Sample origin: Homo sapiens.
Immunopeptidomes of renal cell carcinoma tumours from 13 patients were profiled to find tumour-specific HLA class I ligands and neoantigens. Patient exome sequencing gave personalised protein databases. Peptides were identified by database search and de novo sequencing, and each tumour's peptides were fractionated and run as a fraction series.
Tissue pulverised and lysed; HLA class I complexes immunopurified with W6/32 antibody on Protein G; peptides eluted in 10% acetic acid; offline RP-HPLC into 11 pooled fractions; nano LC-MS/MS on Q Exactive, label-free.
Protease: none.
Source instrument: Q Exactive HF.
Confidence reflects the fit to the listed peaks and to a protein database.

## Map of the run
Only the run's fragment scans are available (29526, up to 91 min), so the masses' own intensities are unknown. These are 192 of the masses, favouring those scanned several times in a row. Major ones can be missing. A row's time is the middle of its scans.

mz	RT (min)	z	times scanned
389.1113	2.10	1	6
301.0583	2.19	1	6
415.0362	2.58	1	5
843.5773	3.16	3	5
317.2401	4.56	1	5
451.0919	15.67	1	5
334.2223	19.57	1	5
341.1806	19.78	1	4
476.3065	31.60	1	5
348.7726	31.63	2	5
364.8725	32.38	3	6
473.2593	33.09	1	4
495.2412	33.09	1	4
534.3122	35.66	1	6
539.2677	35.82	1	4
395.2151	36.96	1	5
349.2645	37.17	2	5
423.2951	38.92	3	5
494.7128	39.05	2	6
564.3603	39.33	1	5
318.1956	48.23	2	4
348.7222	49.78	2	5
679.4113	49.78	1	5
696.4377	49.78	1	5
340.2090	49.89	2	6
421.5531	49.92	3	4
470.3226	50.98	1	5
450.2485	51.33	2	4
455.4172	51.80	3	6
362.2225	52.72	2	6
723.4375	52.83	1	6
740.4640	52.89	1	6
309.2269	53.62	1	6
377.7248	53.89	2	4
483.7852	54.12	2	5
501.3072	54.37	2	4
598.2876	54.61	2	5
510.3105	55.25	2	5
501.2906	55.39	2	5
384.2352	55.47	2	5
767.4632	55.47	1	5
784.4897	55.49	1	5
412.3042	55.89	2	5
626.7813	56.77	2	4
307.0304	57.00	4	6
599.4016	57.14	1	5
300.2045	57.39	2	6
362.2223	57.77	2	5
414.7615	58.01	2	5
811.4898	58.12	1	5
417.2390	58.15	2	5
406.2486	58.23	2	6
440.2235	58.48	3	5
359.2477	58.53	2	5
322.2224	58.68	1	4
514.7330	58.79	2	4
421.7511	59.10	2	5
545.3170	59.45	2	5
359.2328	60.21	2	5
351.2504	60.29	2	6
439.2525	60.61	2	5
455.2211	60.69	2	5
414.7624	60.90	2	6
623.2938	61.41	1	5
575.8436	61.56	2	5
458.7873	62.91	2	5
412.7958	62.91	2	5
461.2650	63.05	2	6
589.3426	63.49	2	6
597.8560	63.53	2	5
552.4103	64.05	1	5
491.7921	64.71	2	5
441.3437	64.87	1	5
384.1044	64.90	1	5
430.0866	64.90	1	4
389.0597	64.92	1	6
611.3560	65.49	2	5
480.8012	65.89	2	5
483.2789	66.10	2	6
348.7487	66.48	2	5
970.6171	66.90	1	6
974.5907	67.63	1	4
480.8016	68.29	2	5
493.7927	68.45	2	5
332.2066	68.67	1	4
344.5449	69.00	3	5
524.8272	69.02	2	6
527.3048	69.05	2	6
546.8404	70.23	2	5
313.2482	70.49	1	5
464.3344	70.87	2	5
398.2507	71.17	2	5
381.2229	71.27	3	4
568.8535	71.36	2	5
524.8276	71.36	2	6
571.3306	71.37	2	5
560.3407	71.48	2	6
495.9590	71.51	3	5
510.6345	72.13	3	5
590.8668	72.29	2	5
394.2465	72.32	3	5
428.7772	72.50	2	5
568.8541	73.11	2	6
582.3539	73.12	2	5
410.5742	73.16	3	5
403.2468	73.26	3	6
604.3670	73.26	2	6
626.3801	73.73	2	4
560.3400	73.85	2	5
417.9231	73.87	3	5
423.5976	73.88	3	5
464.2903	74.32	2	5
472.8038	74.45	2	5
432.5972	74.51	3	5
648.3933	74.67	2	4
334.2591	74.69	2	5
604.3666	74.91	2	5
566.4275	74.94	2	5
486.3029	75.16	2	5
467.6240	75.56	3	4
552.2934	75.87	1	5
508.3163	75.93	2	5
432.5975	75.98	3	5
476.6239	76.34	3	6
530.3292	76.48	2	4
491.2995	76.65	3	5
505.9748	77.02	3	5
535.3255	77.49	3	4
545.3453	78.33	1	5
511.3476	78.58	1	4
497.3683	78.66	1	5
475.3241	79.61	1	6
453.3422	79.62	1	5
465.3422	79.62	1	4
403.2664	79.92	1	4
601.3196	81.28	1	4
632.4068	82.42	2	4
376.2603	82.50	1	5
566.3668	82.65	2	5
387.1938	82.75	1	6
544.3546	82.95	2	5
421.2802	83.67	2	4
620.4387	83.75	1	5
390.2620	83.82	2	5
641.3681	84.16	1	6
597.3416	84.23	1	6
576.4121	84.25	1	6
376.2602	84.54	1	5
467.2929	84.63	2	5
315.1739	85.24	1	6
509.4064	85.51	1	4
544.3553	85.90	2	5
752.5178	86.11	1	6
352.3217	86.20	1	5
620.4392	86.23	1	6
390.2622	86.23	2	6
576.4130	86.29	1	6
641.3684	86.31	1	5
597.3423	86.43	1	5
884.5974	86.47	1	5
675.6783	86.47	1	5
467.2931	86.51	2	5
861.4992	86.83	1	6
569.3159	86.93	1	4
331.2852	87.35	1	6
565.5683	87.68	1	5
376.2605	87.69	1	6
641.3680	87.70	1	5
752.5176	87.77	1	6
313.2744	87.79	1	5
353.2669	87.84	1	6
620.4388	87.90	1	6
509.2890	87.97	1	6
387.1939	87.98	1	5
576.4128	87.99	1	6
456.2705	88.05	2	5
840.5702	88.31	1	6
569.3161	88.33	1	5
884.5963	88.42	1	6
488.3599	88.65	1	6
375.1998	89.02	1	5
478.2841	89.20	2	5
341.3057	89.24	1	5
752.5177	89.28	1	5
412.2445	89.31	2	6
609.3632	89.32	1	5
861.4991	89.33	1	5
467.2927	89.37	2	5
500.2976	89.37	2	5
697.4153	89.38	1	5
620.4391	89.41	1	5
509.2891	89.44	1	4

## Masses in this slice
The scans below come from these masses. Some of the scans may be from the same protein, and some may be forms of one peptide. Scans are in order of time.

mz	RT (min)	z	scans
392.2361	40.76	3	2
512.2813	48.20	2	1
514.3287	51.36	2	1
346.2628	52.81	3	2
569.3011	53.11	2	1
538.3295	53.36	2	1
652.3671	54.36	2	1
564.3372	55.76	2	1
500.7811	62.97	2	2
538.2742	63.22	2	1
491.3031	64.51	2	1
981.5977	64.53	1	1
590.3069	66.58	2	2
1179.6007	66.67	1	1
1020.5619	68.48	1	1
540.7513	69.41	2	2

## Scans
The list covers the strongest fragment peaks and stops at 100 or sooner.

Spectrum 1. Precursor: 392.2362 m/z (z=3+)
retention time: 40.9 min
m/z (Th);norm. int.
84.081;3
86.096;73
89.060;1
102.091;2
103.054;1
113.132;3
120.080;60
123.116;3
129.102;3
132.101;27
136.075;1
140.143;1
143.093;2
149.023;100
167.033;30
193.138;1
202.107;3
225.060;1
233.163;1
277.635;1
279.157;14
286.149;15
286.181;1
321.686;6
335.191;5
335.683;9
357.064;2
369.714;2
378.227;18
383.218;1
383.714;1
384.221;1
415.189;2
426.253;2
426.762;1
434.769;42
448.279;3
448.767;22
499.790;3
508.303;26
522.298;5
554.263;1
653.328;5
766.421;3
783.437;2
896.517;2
Assignments:
  86.096 imm L/I
  120.080 imm F
  132.101 y1
  277.635 b4-NH3++
  286.149 b2
  335.683 b5++
  383.218 b6-H2O++
  383.714 b6-NH3++
  415.189 b3
  448.767 b7++
  522.298 b8++
  554.263 b4-NH3
  653.328 b5-NH3
  766.421 b6-NH3
  783.437 b6
  896.517 b7
Peptide candidates:
1. REERVILFL - 0.99
From: Acetoacetyl-CoA synthetase (AACS, Q86V21)

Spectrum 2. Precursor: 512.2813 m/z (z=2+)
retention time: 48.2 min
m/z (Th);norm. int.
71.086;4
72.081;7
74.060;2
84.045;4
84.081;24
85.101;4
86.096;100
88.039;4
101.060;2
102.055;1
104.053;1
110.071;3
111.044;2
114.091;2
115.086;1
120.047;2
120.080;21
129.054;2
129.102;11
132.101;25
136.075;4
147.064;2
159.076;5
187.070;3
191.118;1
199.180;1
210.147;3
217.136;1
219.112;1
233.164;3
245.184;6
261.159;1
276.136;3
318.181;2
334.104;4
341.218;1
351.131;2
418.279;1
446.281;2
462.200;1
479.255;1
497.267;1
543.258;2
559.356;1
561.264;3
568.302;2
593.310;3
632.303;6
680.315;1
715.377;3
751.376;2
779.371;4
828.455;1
Assignments:
  72.081 imm V
  84.081 imm K-NH3
  86.096 imm L/I
  88.039 a1
  104.053 imm M
  114.091 y1-H2O
  120.080 imm F
  132.101 y1
  159.076 a2
  187.070 b2
  191.118 internal-AF-CO
  219.112 internal-AF
  233.164 internal-FL-CO
  245.184 y2
  261.159 internal-FL
  276.136 internal-M[Oxidation]K
  318.181 internal-VAF
  334.104 b3
  462.200 b4
  497.267 b5-CH4SO
  543.258 b5-H2O
  561.264 b5
  568.302 b6-CH4SO
  632.303 b6
  715.377 b7-CH4SO
  751.376 a7
  779.371 b7
  828.455 b8-CH4SO
Peptide candidates:
1. DAM[Oxidation]KVAFLI - 0.90
2. LFGKM[Oxidation]ADIL - 0.05
From: Protein LDOC1 (LDOC1, O95751)

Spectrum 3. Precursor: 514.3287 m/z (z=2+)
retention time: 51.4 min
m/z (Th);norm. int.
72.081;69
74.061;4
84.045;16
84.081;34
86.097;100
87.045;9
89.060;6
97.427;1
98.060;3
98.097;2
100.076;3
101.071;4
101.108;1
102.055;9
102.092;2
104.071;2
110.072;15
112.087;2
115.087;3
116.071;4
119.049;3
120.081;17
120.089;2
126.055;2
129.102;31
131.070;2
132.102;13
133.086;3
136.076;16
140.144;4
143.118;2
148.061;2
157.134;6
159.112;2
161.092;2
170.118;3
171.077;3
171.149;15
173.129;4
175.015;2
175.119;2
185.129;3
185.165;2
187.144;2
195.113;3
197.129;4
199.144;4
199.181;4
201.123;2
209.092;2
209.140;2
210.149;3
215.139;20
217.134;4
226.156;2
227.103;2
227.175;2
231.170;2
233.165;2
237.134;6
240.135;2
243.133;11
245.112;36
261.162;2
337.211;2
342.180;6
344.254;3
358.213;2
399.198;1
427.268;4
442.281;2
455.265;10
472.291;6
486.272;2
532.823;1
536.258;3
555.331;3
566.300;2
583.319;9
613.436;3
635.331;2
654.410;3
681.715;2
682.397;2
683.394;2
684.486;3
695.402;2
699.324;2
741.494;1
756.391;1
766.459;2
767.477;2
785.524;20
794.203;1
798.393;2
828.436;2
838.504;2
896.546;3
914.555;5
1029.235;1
Assignments:
  72.081 imm V
  74.061 imm T
  84.045 imm E-H2O
  86.097 imm L/I
  102.055 imm E
  112.087 imm R-NH3
  132.102 y1
  215.139 a2
  231.170 y2
  243.133 b2
  344.254 y3
  613.436 y5
  785.524 y7
  896.546 b8
Peptide candidates:
1. LETALRLVL - 0.99
From: Nesprin-2 (SYNE2, Q8WXH0)

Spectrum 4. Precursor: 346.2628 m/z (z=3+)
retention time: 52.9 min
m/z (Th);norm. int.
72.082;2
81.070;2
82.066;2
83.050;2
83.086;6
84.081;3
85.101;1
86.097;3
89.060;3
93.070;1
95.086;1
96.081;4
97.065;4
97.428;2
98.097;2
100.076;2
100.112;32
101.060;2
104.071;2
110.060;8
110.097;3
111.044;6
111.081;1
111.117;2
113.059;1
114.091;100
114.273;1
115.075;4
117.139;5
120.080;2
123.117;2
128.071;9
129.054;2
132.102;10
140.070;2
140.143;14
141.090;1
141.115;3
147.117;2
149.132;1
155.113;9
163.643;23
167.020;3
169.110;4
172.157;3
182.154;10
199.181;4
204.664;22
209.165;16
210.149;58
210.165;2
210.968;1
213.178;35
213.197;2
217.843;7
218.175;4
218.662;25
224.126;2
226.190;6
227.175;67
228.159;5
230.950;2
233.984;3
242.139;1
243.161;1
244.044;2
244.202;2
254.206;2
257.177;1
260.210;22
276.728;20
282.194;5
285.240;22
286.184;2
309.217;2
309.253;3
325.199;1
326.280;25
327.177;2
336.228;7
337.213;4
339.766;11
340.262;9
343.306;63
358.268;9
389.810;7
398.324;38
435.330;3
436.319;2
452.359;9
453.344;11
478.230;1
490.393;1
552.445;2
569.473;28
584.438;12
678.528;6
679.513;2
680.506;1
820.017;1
Assignments:
  86.097 imm L/I
  114.091 y1-H2O
  132.102 y1
  199.181 a2
  209.165 b2-H2O
  227.175 b2
  340.262 b3
  358.268 y3
  435.330 b4-H2O
  453.344 b4
  584.438 y5
  679.513 b6
Peptide candidates:
1. LLLLLLLLL - 0.25
2. LLILILLLL - 0.05
3. LILILLLLL - 0.05
4. LLLLLLLLI - 0.05
From: Nesprin-2 (SYNE2, Q8WXH0) (or a close relative), if the peptide is right

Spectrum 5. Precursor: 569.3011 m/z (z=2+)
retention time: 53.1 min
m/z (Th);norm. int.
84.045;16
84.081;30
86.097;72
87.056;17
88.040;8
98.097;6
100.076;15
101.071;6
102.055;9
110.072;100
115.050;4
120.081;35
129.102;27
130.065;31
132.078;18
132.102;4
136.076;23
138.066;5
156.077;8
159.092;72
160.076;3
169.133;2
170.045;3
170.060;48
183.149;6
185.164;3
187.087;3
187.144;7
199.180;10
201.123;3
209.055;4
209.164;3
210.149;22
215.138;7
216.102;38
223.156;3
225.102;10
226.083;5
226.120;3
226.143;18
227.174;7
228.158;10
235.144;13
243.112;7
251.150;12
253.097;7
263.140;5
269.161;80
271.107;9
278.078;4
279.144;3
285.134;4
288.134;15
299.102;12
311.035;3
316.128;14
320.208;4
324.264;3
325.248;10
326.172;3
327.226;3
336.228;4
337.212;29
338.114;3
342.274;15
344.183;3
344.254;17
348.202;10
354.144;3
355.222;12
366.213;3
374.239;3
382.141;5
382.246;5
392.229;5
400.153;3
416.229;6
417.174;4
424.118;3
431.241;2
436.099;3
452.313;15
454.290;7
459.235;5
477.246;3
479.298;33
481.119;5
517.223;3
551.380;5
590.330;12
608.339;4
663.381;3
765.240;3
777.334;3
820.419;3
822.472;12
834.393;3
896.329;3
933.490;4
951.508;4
Assignments:
  84.045 imm E-H2O
  86.097 imm L/I
  102.055 imm E
  110.072 imm H
  132.102 y1
  159.092 imm W
  251.150 y2-H2O
  269.161 y2
  288.134 a2
  316.128 b2
  326.172 internal-ETL-H2O
  344.183 internal-ETL
  348.202 internal-PLH
  382.246 y3
  417.174 b3
  477.246 internal-EPLH
  479.298 y4
  590.330 y5-H2O
  608.339 y5
  822.472 y7
  951.508 y8
Peptide candidates:
1. WETLEPLHL - 0.99
From: Nesprin-2 (SYNE2, Q8WXH0)

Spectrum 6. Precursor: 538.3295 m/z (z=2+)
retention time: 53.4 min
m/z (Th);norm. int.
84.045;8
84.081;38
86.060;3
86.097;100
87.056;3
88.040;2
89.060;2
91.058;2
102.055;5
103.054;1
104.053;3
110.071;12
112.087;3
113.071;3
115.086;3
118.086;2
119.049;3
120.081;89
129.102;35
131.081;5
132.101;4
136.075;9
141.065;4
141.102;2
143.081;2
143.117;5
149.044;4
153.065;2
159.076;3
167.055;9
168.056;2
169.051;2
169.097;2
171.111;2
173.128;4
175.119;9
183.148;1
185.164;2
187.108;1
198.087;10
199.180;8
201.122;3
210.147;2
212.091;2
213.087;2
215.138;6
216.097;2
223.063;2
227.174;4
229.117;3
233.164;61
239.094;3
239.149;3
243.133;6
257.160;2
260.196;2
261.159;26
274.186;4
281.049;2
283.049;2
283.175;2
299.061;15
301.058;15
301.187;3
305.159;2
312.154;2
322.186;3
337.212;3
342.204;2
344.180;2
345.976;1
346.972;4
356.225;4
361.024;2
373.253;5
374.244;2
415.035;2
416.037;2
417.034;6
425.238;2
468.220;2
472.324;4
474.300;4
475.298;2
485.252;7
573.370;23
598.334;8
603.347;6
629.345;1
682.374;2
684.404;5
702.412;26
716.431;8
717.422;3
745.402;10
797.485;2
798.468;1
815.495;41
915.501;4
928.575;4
Assignments:
  84.045 imm E-H2O
  86.097 imm L/I
  102.055 imm E
  112.087 imm R-NH3
  118.086 y1
  120.081 imm F
  173.128 internal-TV-CO
  199.180 internal-LL-CO
  201.122 internal-TV
  215.138 internal-LE-CO
  227.174 internal-LL
  233.164 a2
  243.133 internal-LE
  257.160 y2-NH3
  261.159 b2
  274.186 y2
  344.180 internal-LET
  356.225 y3-NH3
  373.253 y3
  374.244 b3
  472.324 y4
  573.370 y5
  684.404 y6-H2O
  702.412 y6
  797.485 y7-H2O
  798.468 y7-NH3
  815.495 y7
  928.575 y8
Peptide candidates:
1. FLLETVVRV - 0.99
From: Rab GTPase-activating protein 1-like (RABGAP1L, Q5R372)

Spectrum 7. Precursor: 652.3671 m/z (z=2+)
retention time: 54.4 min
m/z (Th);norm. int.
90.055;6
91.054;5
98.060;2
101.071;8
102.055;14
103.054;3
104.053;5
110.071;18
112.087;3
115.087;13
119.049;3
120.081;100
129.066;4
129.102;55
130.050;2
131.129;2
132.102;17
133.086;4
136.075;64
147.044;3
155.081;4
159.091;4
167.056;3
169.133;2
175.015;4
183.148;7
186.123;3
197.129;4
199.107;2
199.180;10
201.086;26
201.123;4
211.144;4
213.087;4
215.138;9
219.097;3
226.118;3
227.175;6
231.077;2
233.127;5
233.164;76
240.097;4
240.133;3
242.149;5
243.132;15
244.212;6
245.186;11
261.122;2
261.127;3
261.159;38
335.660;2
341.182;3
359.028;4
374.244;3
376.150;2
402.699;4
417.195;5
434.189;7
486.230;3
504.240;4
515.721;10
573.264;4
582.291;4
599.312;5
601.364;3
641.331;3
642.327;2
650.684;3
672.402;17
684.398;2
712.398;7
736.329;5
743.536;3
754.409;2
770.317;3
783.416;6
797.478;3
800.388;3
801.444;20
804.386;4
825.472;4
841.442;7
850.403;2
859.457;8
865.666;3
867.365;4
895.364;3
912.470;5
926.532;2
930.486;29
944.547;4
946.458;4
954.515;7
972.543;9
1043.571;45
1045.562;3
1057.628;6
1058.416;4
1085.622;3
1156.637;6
Assignments:
  90.055 y1
  102.055 imm E
  112.087 imm R-NH3
  120.081 imm F
  199.180 internal-LL-CO
  201.086 y2-H2O
  215.138 internal-LE-CO
  219.097 y2
  227.175 internal-LL
  233.164 a2
  243.132 internal-LE
  261.159 b2
  374.244 b3
  486.230 internal-EEAR
  601.364 y5
  672.402 y6
  801.444 y7
  859.457 b7
  912.470 y8-H2O
  930.486 y8
  944.547 a8
  972.543 b8
  1043.571 y9
  1085.622 b9
Peptide candidates:
1. FLLEEARLIEA - 0.99
From: Protein O-mannosyl-transferase TMTC2 (TMTC2, Q8N394)

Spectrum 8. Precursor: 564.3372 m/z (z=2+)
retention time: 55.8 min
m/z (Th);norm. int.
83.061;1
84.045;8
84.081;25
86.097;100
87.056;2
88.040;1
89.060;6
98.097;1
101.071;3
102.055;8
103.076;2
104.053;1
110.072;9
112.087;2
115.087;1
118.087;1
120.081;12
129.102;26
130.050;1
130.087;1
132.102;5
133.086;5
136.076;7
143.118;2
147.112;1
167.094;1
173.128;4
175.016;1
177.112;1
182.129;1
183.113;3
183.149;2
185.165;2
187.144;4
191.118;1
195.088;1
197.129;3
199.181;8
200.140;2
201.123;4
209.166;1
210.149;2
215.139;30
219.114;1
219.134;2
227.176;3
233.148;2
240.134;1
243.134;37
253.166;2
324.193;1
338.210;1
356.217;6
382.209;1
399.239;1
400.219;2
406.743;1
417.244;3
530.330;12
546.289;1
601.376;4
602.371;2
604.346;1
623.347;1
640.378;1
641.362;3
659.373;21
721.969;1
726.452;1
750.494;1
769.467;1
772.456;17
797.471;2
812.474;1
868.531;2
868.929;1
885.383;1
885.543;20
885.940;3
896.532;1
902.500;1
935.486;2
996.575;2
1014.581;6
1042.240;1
Assignments:
  84.045 imm E-H2O
  86.097 imm L/I
  102.055 imm E
  112.087 imm R-NH3
  132.102 y1
  199.181 internal-LI-CO
  215.139 a2
  227.176 internal-LI
  243.134 b2
  338.210 b3-H2O
  356.217 b3
  399.239 y3-H2O
  400.219 y3-NH3
  417.244 y3
  530.330 y4
  641.362 y5-H2O
  659.373 y5
  772.456 y6
  885.543 y7
  996.575 b8
  1014.581 y8
Peptide candidates:
1. LELIELREL - 0.99
From: WD40 repeat-containing protein SMU1 (SMU1, Q2TAY7)

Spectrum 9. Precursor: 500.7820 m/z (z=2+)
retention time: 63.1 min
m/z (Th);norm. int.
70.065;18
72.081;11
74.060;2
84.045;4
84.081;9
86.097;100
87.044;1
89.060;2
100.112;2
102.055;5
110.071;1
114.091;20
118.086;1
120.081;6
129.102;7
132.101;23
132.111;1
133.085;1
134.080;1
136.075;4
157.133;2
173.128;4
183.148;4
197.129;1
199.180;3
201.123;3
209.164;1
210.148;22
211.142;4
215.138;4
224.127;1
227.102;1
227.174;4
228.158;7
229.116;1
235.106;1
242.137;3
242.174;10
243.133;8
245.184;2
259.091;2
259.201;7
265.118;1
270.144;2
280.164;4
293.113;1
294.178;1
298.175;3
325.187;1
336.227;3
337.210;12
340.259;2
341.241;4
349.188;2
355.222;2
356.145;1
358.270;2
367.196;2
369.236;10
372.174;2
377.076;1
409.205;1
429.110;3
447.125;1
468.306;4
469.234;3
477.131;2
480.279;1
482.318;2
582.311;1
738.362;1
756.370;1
Assignments:
  70.065 imm P
  84.045 imm E-H2O
  86.097 imm L/I
  102.055 imm E
  114.091 y1-H2O
  132.101 y1
  173.128 internal-LS-CO
  183.148 internal-PL-CO
  201.123 internal-LS
  211.142 internal-PL
  215.138 a2
  227.102 internal-EP
  227.174 y2-H2O
  243.133 b2
  245.184 y2
  259.091 internal-EE
  280.164 internal-PLS-H2O
  298.175 internal-PLS
  356.145 internal-EEP
  372.174 b3
  582.311 b5
  738.362 b7-H2O
  756.370 b7
Peptide candidates:
1. LEEPLSSIL - 0.95
From: Ubiquitin carboxyl-terminal hydrolase 11 (USP11, P51784)

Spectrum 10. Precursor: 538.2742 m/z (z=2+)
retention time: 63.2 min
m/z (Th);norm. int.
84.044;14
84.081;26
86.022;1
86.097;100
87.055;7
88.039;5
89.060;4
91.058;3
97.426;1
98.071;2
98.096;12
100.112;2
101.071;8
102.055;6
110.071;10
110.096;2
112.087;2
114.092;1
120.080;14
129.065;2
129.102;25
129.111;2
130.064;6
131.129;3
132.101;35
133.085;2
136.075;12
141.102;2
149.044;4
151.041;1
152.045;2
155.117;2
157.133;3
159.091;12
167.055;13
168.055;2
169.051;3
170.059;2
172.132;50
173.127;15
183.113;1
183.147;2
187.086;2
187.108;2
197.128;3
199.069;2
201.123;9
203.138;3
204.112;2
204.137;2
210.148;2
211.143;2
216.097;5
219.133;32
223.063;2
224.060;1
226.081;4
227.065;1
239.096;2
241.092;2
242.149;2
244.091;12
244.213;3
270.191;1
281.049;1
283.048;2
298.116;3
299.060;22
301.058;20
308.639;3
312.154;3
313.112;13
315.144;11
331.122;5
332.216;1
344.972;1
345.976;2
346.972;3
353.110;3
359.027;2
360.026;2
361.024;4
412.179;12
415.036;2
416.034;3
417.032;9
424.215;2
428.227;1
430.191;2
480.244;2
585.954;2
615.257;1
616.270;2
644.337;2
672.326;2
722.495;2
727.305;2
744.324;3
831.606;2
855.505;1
Assignments:
  84.044 imm E-H2O
  86.097 imm L/I
  87.055 a1
  101.071 imm Q
  102.055 imm E
  114.092 y1-H2O
  132.101 y1
  159.091 imm W
  201.123 y2-H2O
  216.097 a2
  219.133 y2
  226.081 b2-H2O
  227.065 b2-NH3
  244.091 b2
  313.112 b3-H2O
  331.122 b3
  332.216 y3
  412.179 b4-H2O
  428.227 internal-WQI
  430.191 b4
  616.270 b5
  727.305 b6-NH3
  744.324 b6
Peptide candidates:
1. NESVWQISL - 0.99
From: NFX1-type zinc finger-containing protein 1 (ZNFX1, Q9P2E3)

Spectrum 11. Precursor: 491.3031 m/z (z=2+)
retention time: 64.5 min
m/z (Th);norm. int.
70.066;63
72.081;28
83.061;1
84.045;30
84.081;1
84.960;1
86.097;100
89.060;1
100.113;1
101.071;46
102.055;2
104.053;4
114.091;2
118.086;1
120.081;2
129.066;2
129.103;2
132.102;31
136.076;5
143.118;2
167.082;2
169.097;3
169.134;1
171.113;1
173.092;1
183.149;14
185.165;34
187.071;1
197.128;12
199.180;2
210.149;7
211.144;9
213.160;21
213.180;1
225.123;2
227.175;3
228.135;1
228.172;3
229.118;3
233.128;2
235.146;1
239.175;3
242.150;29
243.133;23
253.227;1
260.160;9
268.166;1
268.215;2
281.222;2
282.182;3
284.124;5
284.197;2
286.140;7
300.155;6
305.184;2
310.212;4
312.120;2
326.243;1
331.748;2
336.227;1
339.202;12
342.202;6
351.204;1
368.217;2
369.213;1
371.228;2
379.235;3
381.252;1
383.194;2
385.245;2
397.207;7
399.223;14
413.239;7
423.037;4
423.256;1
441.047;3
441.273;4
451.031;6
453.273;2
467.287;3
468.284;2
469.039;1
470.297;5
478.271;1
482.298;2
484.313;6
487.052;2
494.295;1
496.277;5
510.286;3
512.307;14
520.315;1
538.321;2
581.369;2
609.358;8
Assignments:
  70.066 imm P
  72.081 imm V
  84.045 imm Q-NH3
  86.097 imm L/I
  101.071 imm Q
  114.091 y1-H2O
  132.102 y1
  169.097 internal-AP
  183.149 internal-PI-CO
  185.165 a2
  187.071 internal-DA
  199.180 internal-LL-CO
  211.144 internal-PI
  213.160 b2
  227.175 internal-LL
  229.118 internal-LD
  242.150 y2-H2O
  243.133 y2-NH3
  260.160 y2
  282.182 internal-API
  284.124 internal-DAP
  300.155 internal-LDA
  326.243 b3
  339.202 internal-PIQ
  342.202 internal-LLD
  397.207 internal-LDAP
  413.239 internal-LLDA
  423.256 b4-H2O
  441.273 b4
  453.273 y4-NH3
  470.297 y4
  482.298 precursor-H2O++
  484.313 a5
  494.295 b5-H2O
  512.307 b5
  581.369 a6
  609.358 b6
Peptide candidates:
1. VLLDAPIQL - 0.99
From: ATP-binding cassette sub-family F member 3 (ABCF3, Q9NUQ8)

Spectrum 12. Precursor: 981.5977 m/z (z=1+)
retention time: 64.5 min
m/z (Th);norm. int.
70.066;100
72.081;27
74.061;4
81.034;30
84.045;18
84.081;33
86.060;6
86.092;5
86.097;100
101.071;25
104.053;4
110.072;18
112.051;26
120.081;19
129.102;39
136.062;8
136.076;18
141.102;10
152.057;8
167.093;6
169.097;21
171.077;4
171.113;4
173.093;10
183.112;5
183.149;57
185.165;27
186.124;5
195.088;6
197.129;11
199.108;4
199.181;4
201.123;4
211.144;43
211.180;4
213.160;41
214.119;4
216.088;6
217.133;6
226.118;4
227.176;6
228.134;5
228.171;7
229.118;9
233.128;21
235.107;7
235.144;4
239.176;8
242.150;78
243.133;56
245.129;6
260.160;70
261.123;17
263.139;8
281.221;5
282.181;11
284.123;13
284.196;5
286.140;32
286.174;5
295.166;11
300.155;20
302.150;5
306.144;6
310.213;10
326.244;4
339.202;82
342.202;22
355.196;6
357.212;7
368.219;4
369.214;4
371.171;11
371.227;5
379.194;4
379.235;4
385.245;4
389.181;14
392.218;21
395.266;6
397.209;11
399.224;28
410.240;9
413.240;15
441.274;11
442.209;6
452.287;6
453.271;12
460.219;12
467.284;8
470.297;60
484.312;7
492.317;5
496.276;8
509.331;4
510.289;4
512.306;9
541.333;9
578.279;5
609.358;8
Same neutral mass as scan 11, in a different charge state and at about the same time. The peaks in common include scan 11's b2, b3, b4, b5, b6, y2 and y4.
Assignments:
  70.066 imm P
  72.081 imm V
  84.045 imm Q-NH3
  86.097 imm L/I
  101.071 imm Q
  185.165 a2
  213.160 b2
  242.150 y2-H2O
  260.160 y2
  282.181 internal-API
  284.123 internal-DAP
  300.155 internal-LDA
  326.244 b3
  339.202 internal-PIQ
  342.202 internal-LLD
  397.209 internal-LDAP
  410.240 internal-APIQ
  413.240 internal-LLDA
  441.274 b4
  452.287 y4-H2O
  453.271 y4-NH3
  470.297 y4
  484.312 a5
  512.306 b5
  541.333 y5
  609.358 b6
Peptide candidates:
1. VLLDAPIQL - 0.99
From: ATP-binding cassette sub-family F member 3 (ABCF3, Q9NUQ8)

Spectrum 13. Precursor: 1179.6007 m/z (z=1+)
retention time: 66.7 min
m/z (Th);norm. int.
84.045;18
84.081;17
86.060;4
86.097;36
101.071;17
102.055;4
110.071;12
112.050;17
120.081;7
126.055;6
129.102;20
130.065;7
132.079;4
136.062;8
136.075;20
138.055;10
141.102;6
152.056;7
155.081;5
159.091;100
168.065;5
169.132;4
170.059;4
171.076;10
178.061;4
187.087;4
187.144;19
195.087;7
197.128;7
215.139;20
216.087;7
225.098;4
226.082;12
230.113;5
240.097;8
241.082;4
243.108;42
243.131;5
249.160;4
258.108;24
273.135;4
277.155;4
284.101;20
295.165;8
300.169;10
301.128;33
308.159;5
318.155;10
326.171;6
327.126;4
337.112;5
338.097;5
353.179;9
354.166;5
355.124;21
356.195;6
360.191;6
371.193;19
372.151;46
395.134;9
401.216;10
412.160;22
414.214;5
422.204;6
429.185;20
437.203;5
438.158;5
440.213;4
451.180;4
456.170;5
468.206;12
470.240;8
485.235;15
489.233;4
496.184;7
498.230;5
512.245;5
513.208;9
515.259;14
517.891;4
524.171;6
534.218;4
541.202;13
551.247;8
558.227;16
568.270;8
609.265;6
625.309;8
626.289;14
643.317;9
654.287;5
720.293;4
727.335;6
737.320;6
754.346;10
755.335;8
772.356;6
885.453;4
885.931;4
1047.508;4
Assignments:
  84.045 imm E-H2O
  86.097 imm L/I
  101.071 imm Q
  102.055 imm E
  136.075 imm Y
  159.091 imm W
  187.144 a2
  215.139 b2
  277.155 y2-H2O
  295.165 y2
  353.179 internal-QEL-H2O
  371.193 internal-QEL
  372.151 internal-NQE
  401.216 b3
  414.214 internal-LWN
  429.185 internal-WNQ
  485.235 internal-NQEL
  498.230 b4-NH3
  515.259 b4
  558.227 internal-WNQE
  625.309 b5-H2O
  626.289 b5-NH3
  643.317 b5
  754.346 b6-H2O
  755.335 b6-NH3
  772.356 b6
  885.453 b7
Peptide candidates:
1. TLWNQELYI - 0.99
From: G-patch domain and KOW motifs-containing protein (GPKOW, Q92917)

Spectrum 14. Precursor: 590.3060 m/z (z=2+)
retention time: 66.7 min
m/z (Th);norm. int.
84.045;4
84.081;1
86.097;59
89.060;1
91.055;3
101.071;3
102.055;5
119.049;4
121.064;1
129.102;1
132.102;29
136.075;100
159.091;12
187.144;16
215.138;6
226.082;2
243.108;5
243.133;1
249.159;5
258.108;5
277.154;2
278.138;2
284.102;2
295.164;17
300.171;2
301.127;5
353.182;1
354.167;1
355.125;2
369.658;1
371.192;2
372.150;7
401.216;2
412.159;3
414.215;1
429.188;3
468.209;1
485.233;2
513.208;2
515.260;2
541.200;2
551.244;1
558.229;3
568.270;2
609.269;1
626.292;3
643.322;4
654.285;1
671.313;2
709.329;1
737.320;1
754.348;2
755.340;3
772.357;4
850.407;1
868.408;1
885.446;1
The same neutral mass as scan 13, in a different charge state and at about the same time. Recurring here: that scan's b2, b3, b4, b5, b6, b7 and y2.
Assignments:
  84.045 imm E-H2O
  86.097 imm L/I
  101.071 imm Q
  102.055 imm E
  132.102 y1
  136.075 imm Y
  159.091 imm W
  187.144 a2
  215.138 b2
  243.108 internal-NQ
  243.133 internal-EL
  258.108 internal-QE
  277.154 y2-H2O
  295.164 y2
  300.171 internal-LW
  301.127 internal-WN
  353.182 internal-QEL-H2O
  371.192 internal-QEL
  372.150 internal-NQE
  401.216 b3
  414.215 internal-LWN
  429.188 internal-WNQ
  485.233 internal-NQEL
  515.260 b4
  558.229 internal-WNQE
  626.292 b5-NH3
  643.322 b5
  754.348 b6-H2O
  755.340 b6-NH3
  772.357 b6
  885.446 b7
Peptide candidates:
1. TLWNQELYI - 0.99
From: G-patch domain and KOW motifs-containing protein (GPKOW, Q92917)

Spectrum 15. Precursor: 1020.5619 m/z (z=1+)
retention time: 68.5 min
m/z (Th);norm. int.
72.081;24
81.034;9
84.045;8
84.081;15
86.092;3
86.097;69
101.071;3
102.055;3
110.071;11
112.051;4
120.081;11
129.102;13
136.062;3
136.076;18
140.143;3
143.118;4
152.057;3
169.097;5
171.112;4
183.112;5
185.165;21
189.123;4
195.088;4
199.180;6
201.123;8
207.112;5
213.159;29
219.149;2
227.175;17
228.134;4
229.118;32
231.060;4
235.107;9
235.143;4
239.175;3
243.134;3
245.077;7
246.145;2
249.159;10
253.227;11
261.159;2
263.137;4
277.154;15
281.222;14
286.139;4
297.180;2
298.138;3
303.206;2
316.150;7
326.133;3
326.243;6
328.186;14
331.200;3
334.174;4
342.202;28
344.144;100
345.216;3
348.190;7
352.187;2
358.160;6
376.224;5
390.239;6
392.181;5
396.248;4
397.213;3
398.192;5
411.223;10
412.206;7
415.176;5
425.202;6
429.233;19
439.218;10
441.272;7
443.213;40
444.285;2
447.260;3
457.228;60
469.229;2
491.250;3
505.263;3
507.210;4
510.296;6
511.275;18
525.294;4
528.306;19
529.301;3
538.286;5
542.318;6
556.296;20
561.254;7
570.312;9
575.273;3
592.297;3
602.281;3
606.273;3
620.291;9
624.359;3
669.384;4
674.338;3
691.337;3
Assignments:
  72.081 imm V
  86.097 imm L/I
  136.076 imm Y
  171.112 y2-H2O
  185.165 a2
  189.123 y2
  213.159 b2
  328.186 b3
  334.174 y3-H2O
  342.202 internal-DLL
  344.144 internal-LDD
  348.190 internal-LYA
  352.187 y3
  390.239 internal-LLY
  425.202 b4-H2O
  443.213 b4
  447.260 y4-H2O
  457.228 internal-LDDL
  505.263 internal-DLLY
  528.306 a5
  538.286 b5-H2O
  556.296 b5
  669.384 b6
Peptide candidates:
1. VLDDLLYAV - 0.99
From: Kelch-like protein 20 (KLHL20, Q9Y2M5)

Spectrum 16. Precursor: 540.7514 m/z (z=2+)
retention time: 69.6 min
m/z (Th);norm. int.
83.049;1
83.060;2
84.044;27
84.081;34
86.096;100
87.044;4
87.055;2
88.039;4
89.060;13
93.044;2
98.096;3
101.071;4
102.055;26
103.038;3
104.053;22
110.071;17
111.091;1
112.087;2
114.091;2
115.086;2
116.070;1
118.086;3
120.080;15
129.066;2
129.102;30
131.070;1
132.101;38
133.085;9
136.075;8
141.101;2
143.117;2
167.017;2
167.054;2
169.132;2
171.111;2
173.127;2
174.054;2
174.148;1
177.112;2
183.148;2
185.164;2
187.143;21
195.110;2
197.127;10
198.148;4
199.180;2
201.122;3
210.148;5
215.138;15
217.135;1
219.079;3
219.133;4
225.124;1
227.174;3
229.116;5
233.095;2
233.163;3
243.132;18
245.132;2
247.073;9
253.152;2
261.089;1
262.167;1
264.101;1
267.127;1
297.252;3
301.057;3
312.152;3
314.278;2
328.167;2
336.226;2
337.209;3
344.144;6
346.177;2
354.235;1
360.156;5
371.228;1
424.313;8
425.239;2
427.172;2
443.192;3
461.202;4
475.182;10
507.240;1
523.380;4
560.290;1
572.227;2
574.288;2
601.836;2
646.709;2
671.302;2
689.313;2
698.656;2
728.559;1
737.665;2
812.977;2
Assignments:
  84.044 imm E-H2O
  86.096 imm L/I
  88.039 imm D
  102.055 imm E
  104.053 imm M
  114.091 y1-H2O
  132.101 y1
  187.143 a2
  197.127 b2-H2O
  215.138 b2
  243.132 y2-H2O
  328.167 b3-H2O
  344.144 internal-DLD
  346.177 b3
  360.156 internal-LMD
  443.192 b4-H2O
  461.202 b4
  475.182 internal-MDLD
  574.288 b5
  671.302 b6-H2O
  689.313 b6
Peptide candidates:
1. TLMDLDMEL - 0.99
From: Heat shock factor protein 4 (HSF4, Q9ULV5)

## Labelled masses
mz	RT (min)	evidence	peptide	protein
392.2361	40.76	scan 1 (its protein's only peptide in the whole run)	REERVILFL	AACS (rests on one peptide)
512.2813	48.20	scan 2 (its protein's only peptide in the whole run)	DAM[Oxidation]KVAFLI	LDOC1 (rests on one peptide)
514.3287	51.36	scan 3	LETALRLVL	SYNE2
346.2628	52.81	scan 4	LLLLLLLLL (only a guess)	SYNE2 (or a close relative), if the peptide is right
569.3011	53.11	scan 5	WETLEPLHL	SYNE2
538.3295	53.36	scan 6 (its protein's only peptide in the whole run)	FLLETVVRV	RABGAP1L (rests on one peptide)
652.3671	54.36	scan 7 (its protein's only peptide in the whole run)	FLLEEARLIEA	TMTC2 (rests on one peptide)
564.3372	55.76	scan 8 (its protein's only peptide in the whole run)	LELIELREL	SMU1 (rests on one peptide)
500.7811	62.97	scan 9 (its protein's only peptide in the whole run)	LEEPLSSIL	USP11 (rests on one peptide)
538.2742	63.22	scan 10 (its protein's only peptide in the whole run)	NESVWQISL	ZNFX1 (rests on one peptide)
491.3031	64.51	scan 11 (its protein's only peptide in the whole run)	VLLDAPIQL	ABCF3 (rests on one peptide)
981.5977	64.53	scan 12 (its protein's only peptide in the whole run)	VLLDAPIQL	ABCF3 (rests on one peptide)
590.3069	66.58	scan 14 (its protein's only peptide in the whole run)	TLWNQELYI	GPKOW (rests on one peptide)
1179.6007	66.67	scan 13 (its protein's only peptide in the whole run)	TLWNQELYI	GPKOW (rests on one peptide)
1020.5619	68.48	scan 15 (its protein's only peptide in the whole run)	VLDDLLYAV	KLHL20 (rests on one peptide)
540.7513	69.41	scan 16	TLMDLDMEL	HSF4

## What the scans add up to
- Scans 3 and 5: 2 peptides of Nesprin-2 (SYNE2, Q8WXH0). These scans cover residues 1217-1225 and 2713-2721 of its 6885 residues. Scan 4 may belong here too.